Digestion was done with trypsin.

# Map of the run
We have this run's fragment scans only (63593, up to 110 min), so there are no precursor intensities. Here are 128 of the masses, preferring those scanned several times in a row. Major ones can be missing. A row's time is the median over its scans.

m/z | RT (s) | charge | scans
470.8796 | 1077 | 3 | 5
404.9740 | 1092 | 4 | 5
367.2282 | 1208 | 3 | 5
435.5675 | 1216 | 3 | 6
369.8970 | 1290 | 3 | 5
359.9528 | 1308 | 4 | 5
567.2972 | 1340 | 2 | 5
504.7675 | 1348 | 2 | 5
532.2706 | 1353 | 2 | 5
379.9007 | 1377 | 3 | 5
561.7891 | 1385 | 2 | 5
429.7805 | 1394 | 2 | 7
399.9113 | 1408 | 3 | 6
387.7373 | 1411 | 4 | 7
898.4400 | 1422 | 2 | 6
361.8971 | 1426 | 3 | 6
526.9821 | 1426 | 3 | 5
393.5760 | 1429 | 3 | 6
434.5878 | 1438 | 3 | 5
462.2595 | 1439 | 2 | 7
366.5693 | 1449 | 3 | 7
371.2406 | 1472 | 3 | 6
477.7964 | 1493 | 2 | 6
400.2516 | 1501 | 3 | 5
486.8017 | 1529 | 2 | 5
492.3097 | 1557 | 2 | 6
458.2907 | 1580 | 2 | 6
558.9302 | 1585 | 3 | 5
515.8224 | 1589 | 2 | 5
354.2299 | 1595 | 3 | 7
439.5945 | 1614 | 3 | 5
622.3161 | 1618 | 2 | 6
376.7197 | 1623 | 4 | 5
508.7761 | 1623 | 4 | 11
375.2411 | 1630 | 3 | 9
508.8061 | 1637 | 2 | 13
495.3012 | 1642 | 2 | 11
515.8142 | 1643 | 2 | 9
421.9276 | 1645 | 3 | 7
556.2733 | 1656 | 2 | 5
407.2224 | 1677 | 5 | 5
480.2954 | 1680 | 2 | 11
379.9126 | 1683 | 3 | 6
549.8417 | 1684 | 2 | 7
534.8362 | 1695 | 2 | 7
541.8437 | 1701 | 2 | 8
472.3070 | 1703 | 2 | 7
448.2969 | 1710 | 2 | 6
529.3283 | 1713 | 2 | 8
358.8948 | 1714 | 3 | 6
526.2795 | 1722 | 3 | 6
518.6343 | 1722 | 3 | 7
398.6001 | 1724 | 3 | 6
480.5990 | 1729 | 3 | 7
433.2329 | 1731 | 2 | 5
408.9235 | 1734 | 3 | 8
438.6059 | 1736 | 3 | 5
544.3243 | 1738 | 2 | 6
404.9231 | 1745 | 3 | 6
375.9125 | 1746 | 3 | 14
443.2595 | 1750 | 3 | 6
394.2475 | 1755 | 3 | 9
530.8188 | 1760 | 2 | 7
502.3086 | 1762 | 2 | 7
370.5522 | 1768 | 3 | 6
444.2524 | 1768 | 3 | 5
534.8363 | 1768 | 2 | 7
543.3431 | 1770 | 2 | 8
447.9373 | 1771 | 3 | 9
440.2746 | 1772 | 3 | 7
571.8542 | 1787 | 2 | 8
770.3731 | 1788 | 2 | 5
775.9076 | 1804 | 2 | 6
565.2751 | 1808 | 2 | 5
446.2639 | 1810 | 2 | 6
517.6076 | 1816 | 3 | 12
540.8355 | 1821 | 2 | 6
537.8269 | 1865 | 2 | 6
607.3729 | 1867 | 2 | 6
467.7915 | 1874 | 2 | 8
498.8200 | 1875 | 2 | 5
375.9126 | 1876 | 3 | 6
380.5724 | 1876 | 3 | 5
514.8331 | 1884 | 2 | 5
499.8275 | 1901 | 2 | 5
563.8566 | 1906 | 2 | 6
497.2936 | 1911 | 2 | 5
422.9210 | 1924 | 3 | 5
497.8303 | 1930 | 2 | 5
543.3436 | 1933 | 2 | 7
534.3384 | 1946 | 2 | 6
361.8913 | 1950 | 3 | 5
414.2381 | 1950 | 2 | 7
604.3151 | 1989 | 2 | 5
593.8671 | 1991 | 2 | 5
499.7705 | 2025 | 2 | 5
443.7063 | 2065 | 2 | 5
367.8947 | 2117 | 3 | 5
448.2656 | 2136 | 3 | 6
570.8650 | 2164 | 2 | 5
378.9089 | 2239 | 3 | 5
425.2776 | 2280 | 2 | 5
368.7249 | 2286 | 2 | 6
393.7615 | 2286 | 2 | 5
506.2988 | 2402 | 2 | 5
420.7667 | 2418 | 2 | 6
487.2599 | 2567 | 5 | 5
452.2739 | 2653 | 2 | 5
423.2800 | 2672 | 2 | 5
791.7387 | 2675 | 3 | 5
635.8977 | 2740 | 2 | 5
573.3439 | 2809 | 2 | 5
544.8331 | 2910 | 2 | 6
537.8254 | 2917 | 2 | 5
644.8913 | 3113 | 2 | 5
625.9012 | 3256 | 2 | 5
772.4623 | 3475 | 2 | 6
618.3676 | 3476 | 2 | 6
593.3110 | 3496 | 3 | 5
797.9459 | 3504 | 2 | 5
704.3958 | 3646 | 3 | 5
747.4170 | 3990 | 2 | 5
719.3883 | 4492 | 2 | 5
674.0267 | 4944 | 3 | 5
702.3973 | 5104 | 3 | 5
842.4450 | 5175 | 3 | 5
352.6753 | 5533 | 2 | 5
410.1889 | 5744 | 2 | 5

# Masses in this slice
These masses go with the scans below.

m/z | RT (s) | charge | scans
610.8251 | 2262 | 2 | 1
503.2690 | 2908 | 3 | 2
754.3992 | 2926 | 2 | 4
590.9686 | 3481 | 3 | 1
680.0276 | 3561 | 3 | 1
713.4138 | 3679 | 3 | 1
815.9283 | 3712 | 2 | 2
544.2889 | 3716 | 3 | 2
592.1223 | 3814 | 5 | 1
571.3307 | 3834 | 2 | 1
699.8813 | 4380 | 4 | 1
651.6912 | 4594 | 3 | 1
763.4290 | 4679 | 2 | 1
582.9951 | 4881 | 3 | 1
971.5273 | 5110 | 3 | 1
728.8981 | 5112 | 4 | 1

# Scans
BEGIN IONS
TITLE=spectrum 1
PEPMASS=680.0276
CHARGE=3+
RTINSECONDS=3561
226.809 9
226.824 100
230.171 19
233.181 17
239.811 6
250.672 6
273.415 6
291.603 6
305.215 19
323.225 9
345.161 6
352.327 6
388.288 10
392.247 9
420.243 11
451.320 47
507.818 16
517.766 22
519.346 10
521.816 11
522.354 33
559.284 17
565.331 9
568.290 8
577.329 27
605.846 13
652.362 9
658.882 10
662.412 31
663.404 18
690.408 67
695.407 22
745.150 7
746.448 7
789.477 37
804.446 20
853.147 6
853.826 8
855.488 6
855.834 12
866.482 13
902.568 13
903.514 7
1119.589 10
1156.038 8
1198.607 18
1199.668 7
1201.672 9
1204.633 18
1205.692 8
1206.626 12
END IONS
Proposed peptides:
* (+304.21)-YIGGHSDTVGGMVVVSR (fairly high, 90%)
Explained peaks:
305.215 → intact tag
345.161 → VGGM internal
517.766 → b(7)++
559.284 → b(8)-H2O++
568.290 → b(8)++
690.408 → y(6)
695.407 → b(4)
804.446 → y(8)
903.514 → y(9)
1119.589 → y(11)
1206.626 → y(12)

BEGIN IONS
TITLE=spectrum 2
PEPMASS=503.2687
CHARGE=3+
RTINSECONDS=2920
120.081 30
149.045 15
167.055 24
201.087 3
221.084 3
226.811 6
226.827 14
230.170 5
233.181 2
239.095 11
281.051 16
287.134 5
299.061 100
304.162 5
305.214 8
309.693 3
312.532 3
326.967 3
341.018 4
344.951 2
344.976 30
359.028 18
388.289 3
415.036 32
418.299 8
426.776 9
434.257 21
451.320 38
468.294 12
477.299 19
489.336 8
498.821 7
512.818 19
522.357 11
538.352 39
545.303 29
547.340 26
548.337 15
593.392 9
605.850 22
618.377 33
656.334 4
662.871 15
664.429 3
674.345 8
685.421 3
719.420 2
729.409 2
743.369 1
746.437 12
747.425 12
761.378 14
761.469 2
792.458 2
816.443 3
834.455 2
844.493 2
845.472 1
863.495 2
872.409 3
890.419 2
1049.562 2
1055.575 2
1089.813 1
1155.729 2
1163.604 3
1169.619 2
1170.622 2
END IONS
Proposed peptides:
* (+304.21)-ELAESEGAIER (high, 99%)
Explained peaks:
287.134 → y(2)-NH3
304.162 → y(2)
305.214 → intact tag
434.257 → b(1)
545.303 → y(5)
547.340 → b(2)
618.377 → b(3)
656.334 → y(6)-H2O
674.345 → y(6)
719.420 → a(4)
729.409 → b(4)-H2O
743.369 → y(7)-H2O
747.425 → b(4)
761.378 → y(7)
816.443 → b(5)-H2O
834.455 → b(5)
872.409 → y(8)-H2O
890.419 → y(8)

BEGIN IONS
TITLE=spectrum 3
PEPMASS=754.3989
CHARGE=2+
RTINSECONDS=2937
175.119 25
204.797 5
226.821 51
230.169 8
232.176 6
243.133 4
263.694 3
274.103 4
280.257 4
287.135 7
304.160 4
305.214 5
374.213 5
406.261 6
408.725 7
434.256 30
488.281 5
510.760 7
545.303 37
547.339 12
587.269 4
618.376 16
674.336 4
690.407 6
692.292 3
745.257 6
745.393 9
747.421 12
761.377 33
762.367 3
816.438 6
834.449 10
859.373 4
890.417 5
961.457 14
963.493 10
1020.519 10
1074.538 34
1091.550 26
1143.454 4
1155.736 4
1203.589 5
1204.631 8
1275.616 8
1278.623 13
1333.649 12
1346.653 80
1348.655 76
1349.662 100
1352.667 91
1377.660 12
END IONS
Same neutral mass as scan 2, in a different charge state and at about the same time. Shared peaks include scan 2's b(2), b(3), b(4), b(5), y(2), y(5), y(7) and y(8).
Proposed peptides:
* (+304.21)-ELAESEGAIER (high, 99%)
Explained peaks:
175.119 → y(1)
274.103 → SEG internal
287.135 → y(2)-NH3
304.160 → y(2)
305.214 → intact tag
406.261 → a(1)
434.256 → b(1)
488.281 → y(4)
545.303 → y(5)
547.339 → b(2)
618.376 → b(3)
745.393 → precursor-H2O++
747.421 → b(4)
761.377 → y(7)
816.438 → b(5)-H2O
834.449 → b(5)
890.417 → y(8)
961.457 → y(9)
963.493 → b(6)
1020.519 → b(7)
1074.538 → y(10)
1091.550 → b(8)
1204.631 → b(9)

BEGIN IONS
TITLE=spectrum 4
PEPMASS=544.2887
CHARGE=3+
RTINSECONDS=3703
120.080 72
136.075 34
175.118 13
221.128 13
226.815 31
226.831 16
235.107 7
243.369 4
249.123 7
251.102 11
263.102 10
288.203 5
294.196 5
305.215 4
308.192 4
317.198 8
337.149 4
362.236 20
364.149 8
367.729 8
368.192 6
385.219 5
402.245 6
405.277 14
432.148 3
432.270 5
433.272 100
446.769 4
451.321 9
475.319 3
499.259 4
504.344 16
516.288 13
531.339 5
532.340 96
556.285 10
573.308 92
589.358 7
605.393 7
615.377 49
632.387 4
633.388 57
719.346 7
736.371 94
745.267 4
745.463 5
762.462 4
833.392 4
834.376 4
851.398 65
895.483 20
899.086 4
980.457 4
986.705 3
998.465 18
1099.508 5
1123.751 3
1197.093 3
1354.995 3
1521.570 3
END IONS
Proposed peptides:
* (+304.21)-GAVTFDYGNNLR (high, 99%)
Explained peaks:
120.080 → imm F
136.075 → imm Y
175.118 → y(1)
221.128 → TF-CO internal
235.107 → FD-CO internal
249.123 → TF internal
263.102 → FD internal
288.203 → y(2)
305.215 → intact tag
362.236 → b(1)
364.149 → TFD internal
385.219 → y(3)-NH3
402.245 → y(3)
405.277 → a(2)
433.272 → b(2)
499.259 → y(4)-NH3
504.344 → a(3)
516.288 → y(4)
532.340 → b(3)
556.285 → y(5)-NH3
573.308 → y(5)
605.393 → a(4)
615.377 → b(4)-H2O
633.388 → b(4)
719.346 → y(6)-NH3
736.371 → y(6)
833.392 → y(7)-H2O
834.376 → y(7)-NH3
851.398 → y(7)
895.483 → b(6)
980.457 → y(8)-H2O
998.465 → y(8)
1099.508 → y(9)

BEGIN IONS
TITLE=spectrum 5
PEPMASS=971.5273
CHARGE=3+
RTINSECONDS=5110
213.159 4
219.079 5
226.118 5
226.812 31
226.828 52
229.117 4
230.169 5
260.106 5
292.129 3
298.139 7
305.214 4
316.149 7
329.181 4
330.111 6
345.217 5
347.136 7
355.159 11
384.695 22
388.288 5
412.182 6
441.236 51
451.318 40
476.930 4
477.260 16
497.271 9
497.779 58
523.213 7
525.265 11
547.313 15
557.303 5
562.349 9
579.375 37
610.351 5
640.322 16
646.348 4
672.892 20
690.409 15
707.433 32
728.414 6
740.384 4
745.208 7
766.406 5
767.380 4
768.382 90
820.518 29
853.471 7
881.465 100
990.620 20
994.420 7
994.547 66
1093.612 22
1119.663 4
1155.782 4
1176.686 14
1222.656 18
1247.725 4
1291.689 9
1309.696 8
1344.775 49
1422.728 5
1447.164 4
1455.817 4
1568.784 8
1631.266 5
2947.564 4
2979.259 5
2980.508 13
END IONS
Proposed peptides:
* (+304.21)-GDYQIIVESMQPAGEGLLQQK(+304.21) (high, 99%)
Explained peaks:
213.159 → IV internal
219.079 → SM internal
226.118 → QP internal
229.117 → VE internal
260.106 → MQ internal
292.129 → YQ internal
298.139 → VES-H2O internal
305.214 → intact tag
316.149 → VES internal
347.136 → SMQ internal
355.159 → PAGE internal
412.182 → PAGEG internal
451.318 → y(1)
477.260 → b(2)
525.265 → PAGEGL internal
562.349 → y(2)-NH3
579.375 → y(2)
640.322 → b(3)
672.892 → y(10)++
690.409 → y(3)-NH3
707.433 → y(3)
740.384 → a(4)
768.382 → b(4)
820.518 → y(4)
853.471 → a(5)
881.465 → b(5)
990.620 → y(6)
994.547 → b(6)
1093.612 → b(7)
1119.663 → y(7)
1176.686 → y(8)
1222.656 → b(8)
1247.725 → y(9)
1291.689 → b(9)-H2O
1309.696 → b(9)
1344.775 → y(10)
1422.728 → b(10)-H2O
1455.817 → y(11)-NH3
1568.784 → b(11)

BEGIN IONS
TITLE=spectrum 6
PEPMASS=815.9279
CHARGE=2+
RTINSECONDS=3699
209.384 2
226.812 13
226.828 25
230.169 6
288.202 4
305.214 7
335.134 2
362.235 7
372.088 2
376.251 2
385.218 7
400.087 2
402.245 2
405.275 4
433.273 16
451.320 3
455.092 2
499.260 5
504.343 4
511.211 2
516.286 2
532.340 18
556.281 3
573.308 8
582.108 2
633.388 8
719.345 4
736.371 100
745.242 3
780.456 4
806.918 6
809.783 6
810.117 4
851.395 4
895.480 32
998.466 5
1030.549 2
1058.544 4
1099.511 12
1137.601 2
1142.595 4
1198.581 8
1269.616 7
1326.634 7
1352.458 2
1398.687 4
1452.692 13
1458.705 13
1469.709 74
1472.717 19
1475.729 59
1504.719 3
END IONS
The same neutral mass as scan 4, in a different charge state and at about the same time. Recurring here: that scan's y(2), y(3), y(4), y(5), y(6), y(7), y(8) and y(9).
Proposed peptides:
* (+304.21)-GAVTFDYGNNLR (high, 99%)
Explained peaks:
288.202 → y(2)
305.214 → intact tag
335.134 → YGN internal
362.235 → b(1)
385.218 → y(3)-NH3
402.245 → y(3)
405.275 → a(2)
433.273 → b(2)
499.260 → y(4)-NH3
504.343 → a(3)
516.286 → y(4)
532.340 → b(3)
556.281 → y(5)-NH3
573.308 → y(5)
633.388 → b(4)
719.345 → y(6)-NH3
736.371 → y(6)
780.456 → b(5)
806.918 → precursor-H2O++
851.395 → y(7)
895.480 → b(6)
998.466 → y(8)
1030.549 → a(7)
1058.544 → b(7)
1099.511 → y(9)
1198.581 → y(10)
1269.616 → y(11)
1326.634 → b(10)-NH3

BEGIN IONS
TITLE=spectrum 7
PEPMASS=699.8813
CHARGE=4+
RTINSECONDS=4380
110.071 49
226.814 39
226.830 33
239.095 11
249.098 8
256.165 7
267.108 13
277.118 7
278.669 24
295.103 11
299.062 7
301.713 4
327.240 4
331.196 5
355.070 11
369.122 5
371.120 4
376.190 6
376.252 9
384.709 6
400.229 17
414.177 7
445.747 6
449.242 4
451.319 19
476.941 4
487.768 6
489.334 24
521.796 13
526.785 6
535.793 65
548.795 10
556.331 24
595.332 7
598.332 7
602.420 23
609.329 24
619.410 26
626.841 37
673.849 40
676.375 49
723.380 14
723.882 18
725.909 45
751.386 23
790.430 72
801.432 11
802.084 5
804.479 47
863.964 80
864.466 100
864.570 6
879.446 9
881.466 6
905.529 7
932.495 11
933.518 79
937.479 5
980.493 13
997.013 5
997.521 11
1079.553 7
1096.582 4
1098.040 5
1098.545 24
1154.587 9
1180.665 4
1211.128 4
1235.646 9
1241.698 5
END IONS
Proposed peptides:
* (+304.21)-ALLSDEHFEVVGVVTQPDRPAGR (high, 99%)
Explained peaks:
110.071 → imm H
249.098 → EH-H2O internal
256.165 → VVG internal
267.108 → EH internal
277.118 → FE internal
278.669 → y(5)++
376.190 → FEV internal
376.252 → b(1)
384.709 → y(7)++
400.229 → y(4)
414.177 → EHF internal
489.334 → b(2)
526.785 → b(7)-H2O++
535.793 → b(7)++
548.795 → y(10)++
556.331 → y(5)
598.332 → y(11)++
602.420 → b(3)
609.329 → b(8)++
626.841 → y(12)++
673.849 → b(9)++
676.375 → y(13)++
723.380 → b(10)++
723.882 → b(10)++ isotope
725.909 → y(14)++
751.386 → y(7)-NH3
790.430 → y(15)++
801.432 → b(12)++
804.479 → b(5)
863.964 → y(16)++
864.466 → y(16)++ isotope
879.446 → y(8)-NH3
905.529 → a(6)
932.495 → y(17)++
933.518 → b(6)
980.493 → y(9)-NH3
997.013 → y(18)++
997.521 → y(9)
1079.553 → y(10)-NH3
1096.582 → y(10)
1098.040 → y(20)++
1154.587 → y(21)++
1211.128 → y(22)++
1235.646 → y(12)-NH3

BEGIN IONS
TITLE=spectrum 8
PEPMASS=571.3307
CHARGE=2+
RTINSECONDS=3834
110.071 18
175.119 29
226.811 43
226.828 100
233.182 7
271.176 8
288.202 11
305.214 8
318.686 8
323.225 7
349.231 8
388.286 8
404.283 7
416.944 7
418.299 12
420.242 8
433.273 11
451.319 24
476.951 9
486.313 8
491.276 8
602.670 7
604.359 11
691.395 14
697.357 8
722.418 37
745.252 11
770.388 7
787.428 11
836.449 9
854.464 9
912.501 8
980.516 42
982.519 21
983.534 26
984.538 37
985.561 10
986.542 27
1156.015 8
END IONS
Proposed peptides:
* (+304.21)-DALSYLR (high, 99%)
Explained peaks:
175.119 → y(1)
271.176 → y(2)-NH3
288.202 → y(2)
305.214 → intact tag
420.242 → b(1)
491.276 → b(2)
604.359 → b(3)
691.395 → b(4)
722.418 → y(6)
836.449 → b(5)-H2O
854.464 → b(5)

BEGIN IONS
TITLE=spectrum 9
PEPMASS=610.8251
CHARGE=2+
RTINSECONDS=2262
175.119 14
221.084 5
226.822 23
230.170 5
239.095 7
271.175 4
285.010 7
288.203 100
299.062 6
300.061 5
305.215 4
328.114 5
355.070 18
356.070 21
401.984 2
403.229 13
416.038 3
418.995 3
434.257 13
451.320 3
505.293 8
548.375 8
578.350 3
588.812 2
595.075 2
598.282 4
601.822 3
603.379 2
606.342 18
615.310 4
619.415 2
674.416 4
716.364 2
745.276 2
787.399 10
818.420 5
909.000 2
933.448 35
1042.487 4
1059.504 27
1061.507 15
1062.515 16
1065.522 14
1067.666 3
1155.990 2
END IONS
Proposed peptides:
* (+304.21)-EATPDDIR (high, 99%)
Explained peaks:
175.119 → y(1)
271.175 → y(2)-NH3
288.203 → y(2)
305.215 → intact tag
328.114 → PDD internal
403.229 → y(3)
434.257 → b(1)
505.293 → b(2)
578.350 → a(3)
598.282 → y(5)-NH3
601.822 → precursor-H2O++
606.342 → b(3)
615.310 → y(5)
716.364 → y(6)
787.399 → y(7)
818.420 → b(5)
933.448 → b(6)

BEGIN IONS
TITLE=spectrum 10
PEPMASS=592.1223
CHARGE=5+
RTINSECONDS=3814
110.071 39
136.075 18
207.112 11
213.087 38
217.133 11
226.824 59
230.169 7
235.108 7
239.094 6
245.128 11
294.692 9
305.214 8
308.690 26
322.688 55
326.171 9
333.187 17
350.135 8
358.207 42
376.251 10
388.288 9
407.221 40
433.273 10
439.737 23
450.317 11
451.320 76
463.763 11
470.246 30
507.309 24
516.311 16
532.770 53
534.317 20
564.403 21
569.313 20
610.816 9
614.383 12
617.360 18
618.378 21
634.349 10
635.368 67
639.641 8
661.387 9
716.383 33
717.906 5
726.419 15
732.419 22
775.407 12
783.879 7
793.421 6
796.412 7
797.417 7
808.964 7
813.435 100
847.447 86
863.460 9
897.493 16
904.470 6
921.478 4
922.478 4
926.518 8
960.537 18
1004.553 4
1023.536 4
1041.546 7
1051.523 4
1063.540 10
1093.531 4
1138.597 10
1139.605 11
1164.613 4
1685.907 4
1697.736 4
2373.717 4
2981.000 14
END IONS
Proposed peptides:
* (+304.21)-TTHAYADVGN(+0.98)GISEHGLLNHLK(+304.21) (fairly high, 90%)
Explained peaks:
110.071 → imm H
136.075 → imm Y
305.214 → intact tag
322.688 → b(3)++
350.135 → YAD internal
358.207 → b(4)++
439.737 → b(5)++
451.320 → y(1)
507.309 → b(2)
532.770 → b(7)++
564.403 → y(2)
610.816 → b(9)++
618.378 → y(8)++
717.906 → y(10)-NH3++
726.419 → y(10)++
897.493 → y(14)++

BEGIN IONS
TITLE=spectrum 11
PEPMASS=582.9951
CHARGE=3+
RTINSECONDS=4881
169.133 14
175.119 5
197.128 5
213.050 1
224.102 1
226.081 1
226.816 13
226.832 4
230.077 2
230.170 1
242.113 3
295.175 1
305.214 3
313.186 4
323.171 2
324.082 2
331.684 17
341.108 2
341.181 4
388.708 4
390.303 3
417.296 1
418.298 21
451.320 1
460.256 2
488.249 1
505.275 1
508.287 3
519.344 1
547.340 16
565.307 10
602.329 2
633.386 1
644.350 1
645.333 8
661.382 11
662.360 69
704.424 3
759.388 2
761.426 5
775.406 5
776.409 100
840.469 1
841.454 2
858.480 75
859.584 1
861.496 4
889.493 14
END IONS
Proposed peptides:
* (+304.21)-LENDIPVPGSVFR (high, 99%)
Explained peaks:
169.133 → PV-CO internal
175.119 → y(1)
197.128 → PV internal
224.102 → PGS-H2O internal
230.077 → ND internal
242.113 → PGS internal
305.214 → intact tag
323.171 → y(6)-NH3++
331.684 → y(6)++
341.181 → VPGS internal
390.303 → a(1)
418.298 → b(1)
488.249 → PGSVF internal
508.287 → y(4)
519.344 → a(2)
547.340 → b(2)
565.307 → y(5)
633.386 → a(3)
644.350 → b(3)-NH3
645.333 → y(6)-NH3
661.382 → b(3)
662.360 → y(6)
759.388 → b(4)-NH3
761.426 → y(7)
776.409 → b(4)
840.469 → y(8)-H2O
841.454 → y(8)-NH3
858.480 → y(8)
861.496 → a(5)
889.493 → b(5)

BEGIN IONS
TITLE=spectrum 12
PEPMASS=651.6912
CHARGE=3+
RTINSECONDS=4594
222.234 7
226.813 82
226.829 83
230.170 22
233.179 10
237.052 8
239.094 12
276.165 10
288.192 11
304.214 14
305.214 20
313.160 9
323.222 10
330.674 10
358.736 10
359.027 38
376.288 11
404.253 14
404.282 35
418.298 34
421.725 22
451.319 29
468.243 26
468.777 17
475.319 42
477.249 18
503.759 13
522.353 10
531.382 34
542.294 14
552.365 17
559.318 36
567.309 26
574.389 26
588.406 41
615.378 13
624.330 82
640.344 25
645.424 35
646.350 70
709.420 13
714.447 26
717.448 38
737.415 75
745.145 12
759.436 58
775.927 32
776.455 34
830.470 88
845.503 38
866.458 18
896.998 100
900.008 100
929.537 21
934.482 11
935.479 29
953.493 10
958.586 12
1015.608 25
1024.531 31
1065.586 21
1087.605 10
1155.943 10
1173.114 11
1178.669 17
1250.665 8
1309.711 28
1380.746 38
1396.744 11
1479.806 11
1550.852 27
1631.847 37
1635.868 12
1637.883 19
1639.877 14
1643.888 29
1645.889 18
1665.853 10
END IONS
Proposed peptides:
* (+304.21)-FN(+0.98)GLESAVAISPTSVR (high, 98%)
Explained peaks:
305.214 → intact tag
542.294 → y(5)-NH3
559.318 → y(5)
567.309 → b(2)
624.330 → b(3)
646.350 → y(6)
709.420 → a(4)
737.415 → b(4)
759.436 → y(7)
830.470 → y(8)
866.458 → b(5)
929.537 → y(9)
935.479 → b(6)-H2O
953.493 → b(6)
1024.531 → b(7)
1087.605 → y(11)

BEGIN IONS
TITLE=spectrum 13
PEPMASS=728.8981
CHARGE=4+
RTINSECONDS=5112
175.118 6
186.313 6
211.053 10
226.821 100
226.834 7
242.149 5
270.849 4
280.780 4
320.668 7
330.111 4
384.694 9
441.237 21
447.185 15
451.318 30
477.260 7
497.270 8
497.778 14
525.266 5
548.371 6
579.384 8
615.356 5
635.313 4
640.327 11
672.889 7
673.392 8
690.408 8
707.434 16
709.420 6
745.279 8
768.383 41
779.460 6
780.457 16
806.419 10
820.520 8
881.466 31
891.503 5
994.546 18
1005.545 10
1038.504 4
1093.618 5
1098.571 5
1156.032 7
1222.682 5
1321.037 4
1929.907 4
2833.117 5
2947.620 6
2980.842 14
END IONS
Same neutral mass as scan 5, at another charge and at about the same time. Shared peaks include scan 5's b(4), b(5), b(6), b(7), y(1), y(3), y(4) and y(10)++.
Proposed peptides:
* (+304.21)-GDYQIIVESMQPAGEGLLQQK(+304.21) (high, 99%)
Explained peaks:
451.318 → y(1)
477.260 → b(2)
525.266 → PAGEGL internal
615.356 → y(9)-H2O++
640.327 → b(3)
672.889 → y(10)++
673.392 → y(10)++ isotope
690.408 → y(3)-NH3
707.434 → y(3)
768.383 → b(4)
820.520 → y(4)
881.466 → b(5)
994.546 → b(6)
1093.618 → b(7)

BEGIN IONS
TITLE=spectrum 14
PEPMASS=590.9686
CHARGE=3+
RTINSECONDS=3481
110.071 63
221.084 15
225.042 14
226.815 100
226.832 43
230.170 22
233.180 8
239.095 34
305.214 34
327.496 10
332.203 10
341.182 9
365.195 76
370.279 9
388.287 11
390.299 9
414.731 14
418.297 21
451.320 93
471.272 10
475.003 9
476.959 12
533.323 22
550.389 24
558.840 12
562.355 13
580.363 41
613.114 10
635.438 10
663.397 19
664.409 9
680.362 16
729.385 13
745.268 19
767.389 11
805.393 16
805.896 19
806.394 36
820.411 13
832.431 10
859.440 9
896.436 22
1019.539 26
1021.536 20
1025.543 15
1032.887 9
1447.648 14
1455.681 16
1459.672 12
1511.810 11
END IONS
Proposed peptides:
* (+304.21)-IDM(+15.99)SEYMEK(+304.21) picked at isotope +1 (high, 99%)
Explained peaks:
305.214 → intact tag
418.297 → b(1)
451.320 → y(1)
533.323 → b(2)
562.355 → y(2)-H2O
580.363 → y(2)
680.362 → b(3)
767.389 → b(4)
896.436 → b(5)

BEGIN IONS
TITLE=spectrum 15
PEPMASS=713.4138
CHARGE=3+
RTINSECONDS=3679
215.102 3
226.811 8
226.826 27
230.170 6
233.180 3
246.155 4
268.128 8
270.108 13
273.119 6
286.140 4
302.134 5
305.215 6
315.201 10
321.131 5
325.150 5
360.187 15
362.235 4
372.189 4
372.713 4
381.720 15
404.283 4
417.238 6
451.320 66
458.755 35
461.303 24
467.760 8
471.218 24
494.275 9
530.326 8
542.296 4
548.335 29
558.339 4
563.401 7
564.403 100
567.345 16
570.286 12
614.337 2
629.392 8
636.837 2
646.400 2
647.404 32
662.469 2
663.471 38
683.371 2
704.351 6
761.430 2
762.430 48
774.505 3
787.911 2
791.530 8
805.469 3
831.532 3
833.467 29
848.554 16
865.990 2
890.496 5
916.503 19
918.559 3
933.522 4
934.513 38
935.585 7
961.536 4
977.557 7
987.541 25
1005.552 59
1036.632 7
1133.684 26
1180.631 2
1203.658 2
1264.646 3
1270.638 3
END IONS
Proposed peptides:
* (+304.21)-GVSVDATAPTSGQVLK(+304.21) (high, 99%)
Explained peaks:
215.102 → VD internal
273.119 → SGQ internal
286.140 → VDA internal
302.134 → SVD internal
305.215 → intact tag
362.235 → b(1)
372.189 → SGQV internal
451.320 → y(1)
461.303 → b(2)
471.218 → PTSGQ internal
530.326 → b(3)-H2O
548.335 → b(3)
558.339 → y(8)-H2O++
564.403 → y(2)
567.345 → y(8)++
570.286 → PTSGQV internal
629.392 → b(4)-H2O
647.404 → b(4)
663.471 → y(3)
762.430 → b(5)
774.505 → y(4)-NH3
791.530 → y(4)
805.469 → a(6)
831.532 → y(5)-NH3
833.467 → b(6)
848.554 → y(5)
916.503 → b(7)-H2O
918.559 → y(6)-NH3
934.513 → b(7)
935.585 → y(6)
977.557 → a(8)
987.541 → b(8)-H2O
1005.552 → b(8)
1036.632 → y(7)
1133.684 → y(8)
1203.658 → b(10)

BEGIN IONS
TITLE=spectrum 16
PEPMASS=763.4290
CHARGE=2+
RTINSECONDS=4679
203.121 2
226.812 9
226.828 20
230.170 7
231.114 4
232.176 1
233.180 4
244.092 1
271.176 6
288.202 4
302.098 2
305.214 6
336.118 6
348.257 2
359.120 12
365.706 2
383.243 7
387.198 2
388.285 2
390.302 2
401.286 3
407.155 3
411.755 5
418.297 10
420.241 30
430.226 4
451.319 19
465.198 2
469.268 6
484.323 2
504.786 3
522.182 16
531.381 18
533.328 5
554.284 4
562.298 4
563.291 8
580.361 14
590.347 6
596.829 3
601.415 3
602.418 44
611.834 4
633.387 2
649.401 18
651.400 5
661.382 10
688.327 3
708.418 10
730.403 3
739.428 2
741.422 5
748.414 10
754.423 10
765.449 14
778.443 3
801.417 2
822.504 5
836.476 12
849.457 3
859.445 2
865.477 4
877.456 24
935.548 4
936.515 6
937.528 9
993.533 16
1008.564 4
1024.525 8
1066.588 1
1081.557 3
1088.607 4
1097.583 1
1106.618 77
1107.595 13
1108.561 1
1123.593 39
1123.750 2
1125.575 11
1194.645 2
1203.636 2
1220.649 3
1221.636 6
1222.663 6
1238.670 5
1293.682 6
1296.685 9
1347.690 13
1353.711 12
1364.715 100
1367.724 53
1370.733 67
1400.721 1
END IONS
Proposed peptides:
* (+304.21)-DLGASEFTILR (high, 99%)
Explained peaks:
271.176 → y(2)-NH3
288.202 → y(2)
305.214 → intact tag
401.286 → y(3)
420.241 → b(1)
465.198 → SEFT internal
484.323 → y(4)-H2O
533.328 → b(2)
590.347 → b(3)
633.387 → a(4)
649.401 → y(5)
661.382 → b(4)
730.403 → b(5)-H2O
748.414 → b(5)
754.423 → precursor-H2O++
778.443 → y(6)
849.457 → a(6)
859.445 → b(6)-H2O
865.477 → y(7)
877.456 → b(6)
936.515 → y(8)
993.533 → y(9)
1024.525 → b(7)
1088.607 → y(10)-H2O
1097.583 → a(8)
1106.618 → y(10)
1125.575 → b(8)
1220.649 → b(9)-H2O
Likely interfering peptide: (+304.21)-IIAYGDADVMVAGGAEK(+304.21)/3 at m/z 763.42, with y(1) 451.319, b(2) 531.381, y(2) 580.361, b(3) 602.418, y(3) 651.400, y(4) 708.418, b(5) 822.504, y(6) 836.476, y(7) 935.548, b(6) 937.528, b(7) 1008.564, y(8) 1066.588, b(8) 1123.593, b(9) 1222.663

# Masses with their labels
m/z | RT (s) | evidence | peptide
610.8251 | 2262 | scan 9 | (+304.21)-EATPDDIR
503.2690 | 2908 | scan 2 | (+304.21)-ELAESEGAIER
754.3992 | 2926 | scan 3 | (+304.21)-ELAESEGAIER
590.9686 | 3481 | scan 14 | (+304.21)-IDM(+15.99)SEYMEK(+304.21) picked at isotope +1
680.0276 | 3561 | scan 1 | (+304.21)-YIGGHSDTVGGMVVVSR
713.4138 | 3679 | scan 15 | (+304.21)-GVSVDATAPTSGQVLK(+304.21)
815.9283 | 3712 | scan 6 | (+304.21)-GAVTFDYGNNLR
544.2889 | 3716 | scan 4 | (+304.21)-GAVTFDYGNNLR
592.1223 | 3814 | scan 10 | (+304.21)-TTHAYADVGN(+0.98)GISEHGLLNHLK(+304.21)
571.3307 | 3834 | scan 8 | (+304.21)-DALSYLR
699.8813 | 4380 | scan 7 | (+304.21)-ALLSDEHFEVVGVVTQPDRPAGR
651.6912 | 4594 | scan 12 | (+304.21)-FN(+0.98)GLESAVAISPTSVR
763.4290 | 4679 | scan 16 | (+304.21)-DLGASEFTILR
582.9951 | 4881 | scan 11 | (+304.21)-LENDIPVPGSVFR
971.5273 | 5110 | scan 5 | (+304.21)-GDYQIIVESMQPAGEGLLQQK(+304.21)
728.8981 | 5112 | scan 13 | (+304.21)-GDYQIIVESMQPAGEGLLQQK(+304.21)